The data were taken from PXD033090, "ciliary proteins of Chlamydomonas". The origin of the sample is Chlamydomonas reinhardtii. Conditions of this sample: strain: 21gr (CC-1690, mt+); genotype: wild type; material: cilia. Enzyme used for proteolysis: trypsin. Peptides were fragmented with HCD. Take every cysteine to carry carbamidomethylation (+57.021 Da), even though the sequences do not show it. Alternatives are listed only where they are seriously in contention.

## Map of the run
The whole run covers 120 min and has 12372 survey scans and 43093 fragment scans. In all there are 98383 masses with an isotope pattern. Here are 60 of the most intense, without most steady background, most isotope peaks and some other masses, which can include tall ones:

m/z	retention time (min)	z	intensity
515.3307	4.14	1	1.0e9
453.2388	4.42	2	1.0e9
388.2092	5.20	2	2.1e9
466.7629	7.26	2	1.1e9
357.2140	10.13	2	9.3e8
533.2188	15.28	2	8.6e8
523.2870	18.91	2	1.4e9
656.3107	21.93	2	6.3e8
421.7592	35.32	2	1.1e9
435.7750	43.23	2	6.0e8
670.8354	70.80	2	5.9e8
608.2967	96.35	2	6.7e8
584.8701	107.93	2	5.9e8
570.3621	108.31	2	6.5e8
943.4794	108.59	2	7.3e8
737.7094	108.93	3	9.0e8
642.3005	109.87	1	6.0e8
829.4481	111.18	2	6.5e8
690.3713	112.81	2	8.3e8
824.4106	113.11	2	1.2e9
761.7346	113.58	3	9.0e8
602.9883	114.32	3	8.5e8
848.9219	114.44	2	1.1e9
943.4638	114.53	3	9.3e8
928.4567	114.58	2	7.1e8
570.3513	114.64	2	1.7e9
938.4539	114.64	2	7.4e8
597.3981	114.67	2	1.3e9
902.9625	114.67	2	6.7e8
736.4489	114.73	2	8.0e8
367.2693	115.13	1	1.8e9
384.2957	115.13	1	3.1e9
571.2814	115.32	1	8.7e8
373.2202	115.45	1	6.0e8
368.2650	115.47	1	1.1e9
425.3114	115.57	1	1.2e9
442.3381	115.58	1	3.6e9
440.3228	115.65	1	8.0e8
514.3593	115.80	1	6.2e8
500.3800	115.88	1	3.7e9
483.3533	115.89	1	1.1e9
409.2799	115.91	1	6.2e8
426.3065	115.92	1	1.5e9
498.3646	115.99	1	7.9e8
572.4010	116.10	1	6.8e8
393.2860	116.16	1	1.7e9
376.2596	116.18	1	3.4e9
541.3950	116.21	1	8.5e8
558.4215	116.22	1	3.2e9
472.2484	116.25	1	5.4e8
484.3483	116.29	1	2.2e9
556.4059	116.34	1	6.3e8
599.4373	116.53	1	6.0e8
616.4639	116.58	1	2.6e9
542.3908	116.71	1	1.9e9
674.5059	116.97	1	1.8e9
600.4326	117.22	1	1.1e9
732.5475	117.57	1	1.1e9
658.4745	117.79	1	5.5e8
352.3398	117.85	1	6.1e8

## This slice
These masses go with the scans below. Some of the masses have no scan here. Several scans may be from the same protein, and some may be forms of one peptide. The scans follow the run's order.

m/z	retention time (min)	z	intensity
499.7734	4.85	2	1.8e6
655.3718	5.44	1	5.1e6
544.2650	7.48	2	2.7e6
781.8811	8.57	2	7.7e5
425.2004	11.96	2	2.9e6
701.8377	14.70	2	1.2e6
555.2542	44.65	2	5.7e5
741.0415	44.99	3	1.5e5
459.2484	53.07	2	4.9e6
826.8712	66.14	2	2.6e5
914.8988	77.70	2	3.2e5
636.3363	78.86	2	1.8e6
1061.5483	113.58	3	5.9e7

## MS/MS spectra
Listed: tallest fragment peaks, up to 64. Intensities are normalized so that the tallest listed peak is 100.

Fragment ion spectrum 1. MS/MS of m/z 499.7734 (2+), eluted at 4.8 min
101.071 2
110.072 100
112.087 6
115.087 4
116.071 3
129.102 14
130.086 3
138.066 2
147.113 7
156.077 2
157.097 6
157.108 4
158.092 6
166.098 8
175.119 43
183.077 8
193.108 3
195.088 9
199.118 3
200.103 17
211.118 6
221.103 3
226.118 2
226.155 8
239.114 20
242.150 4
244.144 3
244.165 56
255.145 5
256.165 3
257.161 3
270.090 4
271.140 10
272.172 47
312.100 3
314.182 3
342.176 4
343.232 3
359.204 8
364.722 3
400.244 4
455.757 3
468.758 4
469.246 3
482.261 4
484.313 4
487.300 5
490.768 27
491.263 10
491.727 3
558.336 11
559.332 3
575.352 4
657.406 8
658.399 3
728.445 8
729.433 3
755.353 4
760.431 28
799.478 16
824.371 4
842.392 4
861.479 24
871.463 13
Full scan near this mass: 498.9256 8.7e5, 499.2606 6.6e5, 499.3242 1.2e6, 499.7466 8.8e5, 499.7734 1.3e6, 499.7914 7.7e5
Call: HTGQTVTVR, almost certain
Protein: EF-hand domain-containing protein (CHLRE_09g413950v5, A0A2K3DFU4)
Fragment annotation:
immonium Q	101.071
immonium H	110.072
immonium R-NH3	112.087
y1-H2O	157.108
y1-NH3	158.092
y1	175.119
a2	211.118
b2-H2O	221.103
b2	239.114
y2-NH3	257.161
parent-H2O++	490.768
parent-NH3++	491.263
y5	575.352
y7	760.431
y8	861.479

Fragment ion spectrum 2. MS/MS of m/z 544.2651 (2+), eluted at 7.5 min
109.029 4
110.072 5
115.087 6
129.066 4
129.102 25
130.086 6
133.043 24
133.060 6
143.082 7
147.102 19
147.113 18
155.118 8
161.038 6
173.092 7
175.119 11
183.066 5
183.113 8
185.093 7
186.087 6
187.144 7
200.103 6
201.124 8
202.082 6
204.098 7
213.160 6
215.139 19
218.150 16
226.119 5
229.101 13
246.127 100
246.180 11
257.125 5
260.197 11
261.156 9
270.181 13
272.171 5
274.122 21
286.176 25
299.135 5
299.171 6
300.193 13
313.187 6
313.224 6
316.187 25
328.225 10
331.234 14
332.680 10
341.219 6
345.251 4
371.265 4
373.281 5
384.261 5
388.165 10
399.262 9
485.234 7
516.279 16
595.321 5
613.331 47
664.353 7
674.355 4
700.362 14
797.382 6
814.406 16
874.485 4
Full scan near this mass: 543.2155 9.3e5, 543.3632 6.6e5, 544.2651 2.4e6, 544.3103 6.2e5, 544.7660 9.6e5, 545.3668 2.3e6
Call: CLNSPPSANK, almost certain
Protein: Rieske domain-containing protein (CHLRE_04g219450v5, A0A2K3DU59)
Fragment annotation:
y1-H2O	129.102
y1-NH3	130.086
a1	133.043
y1	147.113
a2	246.127
y2	261.156
b2	274.122
NSP internal	299.135
b3	388.165
y5	516.279
y6-H2O	595.321
y6	613.331
y7	700.362
y8-NH3	797.382
y8	814.406

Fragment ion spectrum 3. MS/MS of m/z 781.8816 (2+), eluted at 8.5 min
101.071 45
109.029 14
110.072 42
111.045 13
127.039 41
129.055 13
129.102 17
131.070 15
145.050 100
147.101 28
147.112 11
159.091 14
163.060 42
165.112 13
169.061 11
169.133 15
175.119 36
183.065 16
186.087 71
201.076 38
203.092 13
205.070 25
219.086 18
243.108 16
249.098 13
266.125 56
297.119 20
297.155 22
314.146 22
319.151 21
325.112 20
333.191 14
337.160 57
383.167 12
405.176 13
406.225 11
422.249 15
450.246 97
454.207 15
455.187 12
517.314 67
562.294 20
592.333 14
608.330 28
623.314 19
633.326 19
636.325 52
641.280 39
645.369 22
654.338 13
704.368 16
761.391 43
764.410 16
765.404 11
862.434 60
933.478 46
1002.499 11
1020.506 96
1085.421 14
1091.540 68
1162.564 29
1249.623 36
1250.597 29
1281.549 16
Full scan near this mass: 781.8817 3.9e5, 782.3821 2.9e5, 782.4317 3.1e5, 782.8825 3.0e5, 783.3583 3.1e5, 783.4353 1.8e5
Call: ANQSAASATGAASGATAR, almost certain
Protein: EF-hand domain-containing protein (CHLRE_09g413950v5, A0A2K3DFU4)
Fragment annotation:
immonium Q	101.071
b2-NH3	169.061
y1	175.119
b2	186.087
b3-NH3	297.119
b3	314.146
b4-H2O	383.167
b5-H2O	454.207
b5-NH3	455.187
y6	562.294
y7	633.326
y8	704.368
y9	761.391
y10	862.434
y11	933.478
y12-H2O	1002.499
y12	1020.506
y13	1091.540
y14	1162.564
y15	1249.623

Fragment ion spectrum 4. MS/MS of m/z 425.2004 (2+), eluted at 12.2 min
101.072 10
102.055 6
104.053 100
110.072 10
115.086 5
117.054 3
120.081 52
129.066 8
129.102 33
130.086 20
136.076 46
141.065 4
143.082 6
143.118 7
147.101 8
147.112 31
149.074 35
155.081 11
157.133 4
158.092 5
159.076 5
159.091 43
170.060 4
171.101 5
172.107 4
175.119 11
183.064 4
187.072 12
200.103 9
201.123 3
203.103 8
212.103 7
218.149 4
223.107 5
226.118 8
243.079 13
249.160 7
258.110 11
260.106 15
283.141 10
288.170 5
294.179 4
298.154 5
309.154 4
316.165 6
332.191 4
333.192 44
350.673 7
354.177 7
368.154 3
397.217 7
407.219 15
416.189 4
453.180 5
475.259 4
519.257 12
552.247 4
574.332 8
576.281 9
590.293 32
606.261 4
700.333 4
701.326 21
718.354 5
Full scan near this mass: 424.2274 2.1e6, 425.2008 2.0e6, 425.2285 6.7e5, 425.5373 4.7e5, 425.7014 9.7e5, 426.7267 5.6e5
Call: MQAGEWK, almost certain
Protein: Rieske domain-containing protein (CHLRE_04g219450v5, A0A2K3DU59)
Fragment annotation:
immonium Q	101.072
immonium E	102.055
immonium M	104.053
AG internal	129.066
y1-H2O	129.102
y1-NH3	130.086
y1	147.112
GE-CO internal	159.076
immonium W	159.091
QA-CO internal	172.107
GE internal	187.072
QA internal	200.103
b2-NH3	243.079
AGE internal	258.110
b2	260.106
y2-NH3	316.165
y2	333.192
y6-H2O++	350.673
y4	519.257
y5	590.293
y6-NH3	701.326
y6	718.354

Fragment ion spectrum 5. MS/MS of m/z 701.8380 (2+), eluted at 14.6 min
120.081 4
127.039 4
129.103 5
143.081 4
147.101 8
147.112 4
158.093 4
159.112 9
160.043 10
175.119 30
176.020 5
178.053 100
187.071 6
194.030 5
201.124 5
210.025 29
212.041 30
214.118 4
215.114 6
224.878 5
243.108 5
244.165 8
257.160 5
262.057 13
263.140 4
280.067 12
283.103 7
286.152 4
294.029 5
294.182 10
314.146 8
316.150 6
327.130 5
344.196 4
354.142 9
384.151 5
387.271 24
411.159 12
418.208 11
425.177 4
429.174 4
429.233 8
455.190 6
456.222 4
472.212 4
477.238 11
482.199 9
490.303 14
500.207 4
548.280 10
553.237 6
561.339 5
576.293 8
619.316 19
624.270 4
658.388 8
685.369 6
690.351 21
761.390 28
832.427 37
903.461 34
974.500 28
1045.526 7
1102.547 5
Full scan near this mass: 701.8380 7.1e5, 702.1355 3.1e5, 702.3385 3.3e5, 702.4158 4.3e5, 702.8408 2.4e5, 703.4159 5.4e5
Call: GEGGGAAAAAAAAGTSGR, almost certain
Protein: EF-hand domain-containing protein (CHLRE_01g040850v5, A0A2K3E7D7)
Fragment annotation:
AA internal	143.081
y1-NH3	158.093
y1	175.119
b2	187.071
AAA internal	214.118
y2-NH3	215.114
GGGA internal	243.108
b4-H2O	283.103
b6-H2O	411.159
b6	429.174
a7	472.212
y5	477.238
b7-H2O	482.199
b7	500.207
y6	548.280
b8-H2O	553.237
y7	619.316
b9-H2O	624.270
y8	690.351
y9	761.390
y10	832.427
y11	903.461
y12	974.500
y13	1045.526
y14	1102.547

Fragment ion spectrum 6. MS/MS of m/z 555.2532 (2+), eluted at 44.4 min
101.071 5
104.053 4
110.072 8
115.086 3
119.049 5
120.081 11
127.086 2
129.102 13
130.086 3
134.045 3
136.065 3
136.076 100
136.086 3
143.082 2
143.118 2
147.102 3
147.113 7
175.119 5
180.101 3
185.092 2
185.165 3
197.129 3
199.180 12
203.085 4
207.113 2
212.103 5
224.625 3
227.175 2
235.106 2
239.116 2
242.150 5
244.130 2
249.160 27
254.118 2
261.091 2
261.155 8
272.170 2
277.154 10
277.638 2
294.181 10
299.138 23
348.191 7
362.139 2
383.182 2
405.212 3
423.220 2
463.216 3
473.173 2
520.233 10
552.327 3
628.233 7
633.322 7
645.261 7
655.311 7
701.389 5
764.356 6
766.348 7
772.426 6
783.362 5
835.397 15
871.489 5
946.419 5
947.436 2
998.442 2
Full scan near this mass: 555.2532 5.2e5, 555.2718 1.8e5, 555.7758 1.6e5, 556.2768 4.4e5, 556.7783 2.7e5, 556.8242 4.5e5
Call: YYQTMEFK, almost certain
Protein: Rieske domain-containing protein (CHLRE_04g219450v5, A0A2K3DU59)
Fragment annotation:
immonium Q	101.071
immonium M	104.053
immonium F	120.081
y1-H2O	129.102
y1-NH3	130.086
immonium Y	136.076
y1	147.113
ME internal	261.091
y2-NH3	277.154
y4++	277.638
y2	294.181
a2	299.138
TME internal	362.139
y6-H2O++	383.182
y3-H2O	405.212
y3	423.220
y5	655.311
y6-NH3	766.348
y6	783.362
y7	946.419

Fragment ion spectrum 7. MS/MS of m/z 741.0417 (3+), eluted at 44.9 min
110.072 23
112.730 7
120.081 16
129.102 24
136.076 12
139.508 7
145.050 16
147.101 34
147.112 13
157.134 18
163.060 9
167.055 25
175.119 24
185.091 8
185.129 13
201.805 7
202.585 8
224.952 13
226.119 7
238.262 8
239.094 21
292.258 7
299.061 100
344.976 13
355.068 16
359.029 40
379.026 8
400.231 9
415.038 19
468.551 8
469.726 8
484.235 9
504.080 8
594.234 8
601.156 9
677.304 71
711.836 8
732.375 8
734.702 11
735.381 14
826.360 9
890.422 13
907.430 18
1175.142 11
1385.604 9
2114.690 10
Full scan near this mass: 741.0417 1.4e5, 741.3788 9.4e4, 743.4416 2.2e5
Call: no confident match

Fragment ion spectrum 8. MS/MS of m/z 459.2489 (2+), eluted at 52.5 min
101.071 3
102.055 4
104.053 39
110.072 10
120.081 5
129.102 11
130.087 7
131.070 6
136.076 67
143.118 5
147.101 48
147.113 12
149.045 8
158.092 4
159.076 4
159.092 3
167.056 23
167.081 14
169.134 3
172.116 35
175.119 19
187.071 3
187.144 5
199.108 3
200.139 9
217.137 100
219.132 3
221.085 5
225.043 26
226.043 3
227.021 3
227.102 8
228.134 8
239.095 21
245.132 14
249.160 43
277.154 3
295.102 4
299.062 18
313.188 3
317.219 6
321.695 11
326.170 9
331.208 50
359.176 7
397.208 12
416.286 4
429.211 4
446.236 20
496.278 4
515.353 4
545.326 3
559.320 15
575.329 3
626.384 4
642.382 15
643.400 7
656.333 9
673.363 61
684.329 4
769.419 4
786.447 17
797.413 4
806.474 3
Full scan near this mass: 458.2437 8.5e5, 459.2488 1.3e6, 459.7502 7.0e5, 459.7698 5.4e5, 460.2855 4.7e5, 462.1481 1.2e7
Call: MINVQNAK, more likely than not
Protein: non-specific serine/threonine protein kinase (CHLRE_06g248850v5, A0A2K3DLV0), if the peptide is right
Fragment annotation:
immonium Q	101.071
immonium M	104.053
y1-H2O	129.102
y1-NH3	130.087
y1	147.113
y2-H2O	200.139
a2	217.137
b2	245.132
b3	359.176
y5	559.320
y6-NH3	656.333
y6	673.363
y7-NH3	769.419
y7	786.447

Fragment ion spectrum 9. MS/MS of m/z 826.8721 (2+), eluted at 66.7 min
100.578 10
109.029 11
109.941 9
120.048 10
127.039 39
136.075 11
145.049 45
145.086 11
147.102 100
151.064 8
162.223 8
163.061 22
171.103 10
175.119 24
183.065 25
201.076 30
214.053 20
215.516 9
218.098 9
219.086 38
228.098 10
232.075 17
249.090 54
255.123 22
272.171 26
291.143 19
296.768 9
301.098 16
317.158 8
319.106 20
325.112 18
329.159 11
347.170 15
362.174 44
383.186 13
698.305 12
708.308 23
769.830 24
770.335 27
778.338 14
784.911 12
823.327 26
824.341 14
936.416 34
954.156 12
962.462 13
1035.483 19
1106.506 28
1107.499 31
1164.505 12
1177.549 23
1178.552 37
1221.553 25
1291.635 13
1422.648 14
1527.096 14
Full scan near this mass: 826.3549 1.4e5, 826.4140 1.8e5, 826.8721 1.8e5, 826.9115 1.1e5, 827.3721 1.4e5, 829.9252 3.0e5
Call: ACSLGEVIDSGGTACR, almost certain
Protein: EF-hand domain-containing protein (CHLRE_01g040850v5, A0A2K3E7D7)
Fragment annotation:
y1	175.119
b2	232.075
b3-H2O	301.098
b3	319.106
y7	708.308
y8	823.327
y9	936.416
y10	1035.483
y12	1221.553

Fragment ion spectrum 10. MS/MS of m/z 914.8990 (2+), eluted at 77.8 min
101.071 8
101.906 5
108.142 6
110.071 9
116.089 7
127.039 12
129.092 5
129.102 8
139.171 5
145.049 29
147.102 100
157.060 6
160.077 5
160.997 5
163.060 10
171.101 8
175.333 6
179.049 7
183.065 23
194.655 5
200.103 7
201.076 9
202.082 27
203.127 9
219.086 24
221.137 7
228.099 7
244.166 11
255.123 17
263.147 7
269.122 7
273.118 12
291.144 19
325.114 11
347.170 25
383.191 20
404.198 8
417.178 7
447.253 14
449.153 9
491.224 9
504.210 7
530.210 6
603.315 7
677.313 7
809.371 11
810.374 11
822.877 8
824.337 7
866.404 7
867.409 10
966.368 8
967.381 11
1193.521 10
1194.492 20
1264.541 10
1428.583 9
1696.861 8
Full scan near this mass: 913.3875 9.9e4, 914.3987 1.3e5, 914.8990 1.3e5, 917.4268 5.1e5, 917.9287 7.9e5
Call: NSAQYAGAVECWSCPK selected as M+1, highly likely
Protein: EF-hand domain-containing protein (CHLRE_01g040850v5, A0A2K3E7D7)
Fragment annotation:
immonium Q	101.071
y1-H2O	129.102
b2	202.082
y2	244.166
b3	273.118
y3	404.198
y4	491.224
y5	677.313
y7	966.368
y10	1193.521
y11	1264.541

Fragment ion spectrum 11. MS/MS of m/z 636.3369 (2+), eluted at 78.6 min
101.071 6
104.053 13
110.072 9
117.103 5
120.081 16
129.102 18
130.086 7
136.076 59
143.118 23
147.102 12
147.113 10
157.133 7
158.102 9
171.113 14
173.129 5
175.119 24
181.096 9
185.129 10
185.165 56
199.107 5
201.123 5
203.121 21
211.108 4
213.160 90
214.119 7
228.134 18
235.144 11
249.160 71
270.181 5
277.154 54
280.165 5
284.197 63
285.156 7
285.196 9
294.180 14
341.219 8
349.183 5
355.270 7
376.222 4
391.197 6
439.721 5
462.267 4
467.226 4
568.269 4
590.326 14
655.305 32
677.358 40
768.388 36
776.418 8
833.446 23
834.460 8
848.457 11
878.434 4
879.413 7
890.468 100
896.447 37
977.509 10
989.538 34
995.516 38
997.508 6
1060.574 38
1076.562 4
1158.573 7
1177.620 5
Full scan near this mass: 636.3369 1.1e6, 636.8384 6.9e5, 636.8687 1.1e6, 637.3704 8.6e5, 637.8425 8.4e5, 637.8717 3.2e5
Call: IYVQLSTYER, almost certain
Protein: Rieske domain-containing protein (CHLRE_04g219450v5, A0A2K3DU59)
Fragment annotation:
immonium Q	101.071
immonium Y	136.076
y1	175.119
a2	249.160
b2	277.154
VQL internal	341.219
b3	376.222
YVQ internal	391.197
y7-H2O++	439.721
y3	467.226
y4	568.269
y5	655.305
y6	768.388
y7-H2O	878.434
y7-NH3	879.413
y7	896.447
y8-H2O	977.509
y8	995.516
y9	1158.573

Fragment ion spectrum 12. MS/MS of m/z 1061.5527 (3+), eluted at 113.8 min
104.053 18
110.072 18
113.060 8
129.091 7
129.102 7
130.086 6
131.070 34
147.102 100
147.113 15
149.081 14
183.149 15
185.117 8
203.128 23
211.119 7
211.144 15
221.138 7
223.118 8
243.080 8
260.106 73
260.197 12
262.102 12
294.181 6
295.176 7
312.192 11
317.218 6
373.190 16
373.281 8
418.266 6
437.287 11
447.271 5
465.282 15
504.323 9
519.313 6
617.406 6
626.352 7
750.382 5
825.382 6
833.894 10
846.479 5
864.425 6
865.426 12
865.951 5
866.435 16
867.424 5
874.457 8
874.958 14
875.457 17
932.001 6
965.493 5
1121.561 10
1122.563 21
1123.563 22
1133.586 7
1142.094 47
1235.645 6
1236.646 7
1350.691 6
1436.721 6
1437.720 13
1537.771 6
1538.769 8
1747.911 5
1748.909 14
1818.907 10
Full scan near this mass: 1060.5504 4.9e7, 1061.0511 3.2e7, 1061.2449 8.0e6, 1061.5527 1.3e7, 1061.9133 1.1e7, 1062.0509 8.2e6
Call: unknown
Seems to contain ions of: MQLPLTSNLGTVNCATTGIK (2+, m/z 1060.05): y1 147.113, b2 260.106, y2 260.197, y3 317.218, b3 373.190, y4 418.266, y5 519.313, y7 750.382, y8 864.425, y11 1121.561

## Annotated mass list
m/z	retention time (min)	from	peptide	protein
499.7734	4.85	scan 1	HTGQTVTVR	EF-hand domain-containing protein (A0A2K3DFU4)
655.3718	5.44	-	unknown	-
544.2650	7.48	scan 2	CLNSPPSANK	Rieske domain-containing protein (A0A2K3DU59)
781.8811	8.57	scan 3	ANQSAASATGAASGATAR	EF-hand domain-containing protein (A0A2K3DFU4)
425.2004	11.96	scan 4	MQAGEWK	Rieske domain-containing protein (A0A2K3DU59)
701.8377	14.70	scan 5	GEGGGAAAAAAAAGTSGR	EF-hand domain-containing protein (A0A2K3E7D7)
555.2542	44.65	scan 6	YYQTMEFK	Rieske domain-containing protein (A0A2K3DU59)
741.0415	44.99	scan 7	unknown	-
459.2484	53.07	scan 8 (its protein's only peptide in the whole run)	MINVQNAK (uncertain)	non-specific serine/threonine protein kinase (A0A2K3DLV0), if the peptide is right (rests on one peptide)
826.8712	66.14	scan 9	ACSLGEVIDSGGTACR	EF-hand domain-containing protein (A0A2K3E7D7)
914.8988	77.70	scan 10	NSAQYAGAVECWSCPK selected as M+1	EF-hand domain-containing protein (A0A2K3E7D7)
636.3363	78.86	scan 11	IYVQLSTYER	Rieske domain-containing protein (A0A2K3DU59)
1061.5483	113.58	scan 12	unknown	-

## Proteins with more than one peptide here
- Scans 1 and 3: 2 peptides of EF-hand domain-containing protein (CHLRE_09g413950v5, A0A2K3DFU4). These scans cover residues 346-354 and 698-715 of its 2499 residues.
- Scans 2, 4, 6 and 11: 4 peptides of Rieske domain-containing protein (CHLRE_04g219450v5, A0A2K3DU59). These scans cover residues 138-145, 149-155, 173-182 and 205-214 of its 239 residues.
- Scans 5, 9 and 10: 3 peptides of EF-hand domain-containing protein (CHLRE_01g040850v5, A0A2K3E7D7). These scans cover residues 364-379, 681-696 and 1147-1164 of its 2022 residues.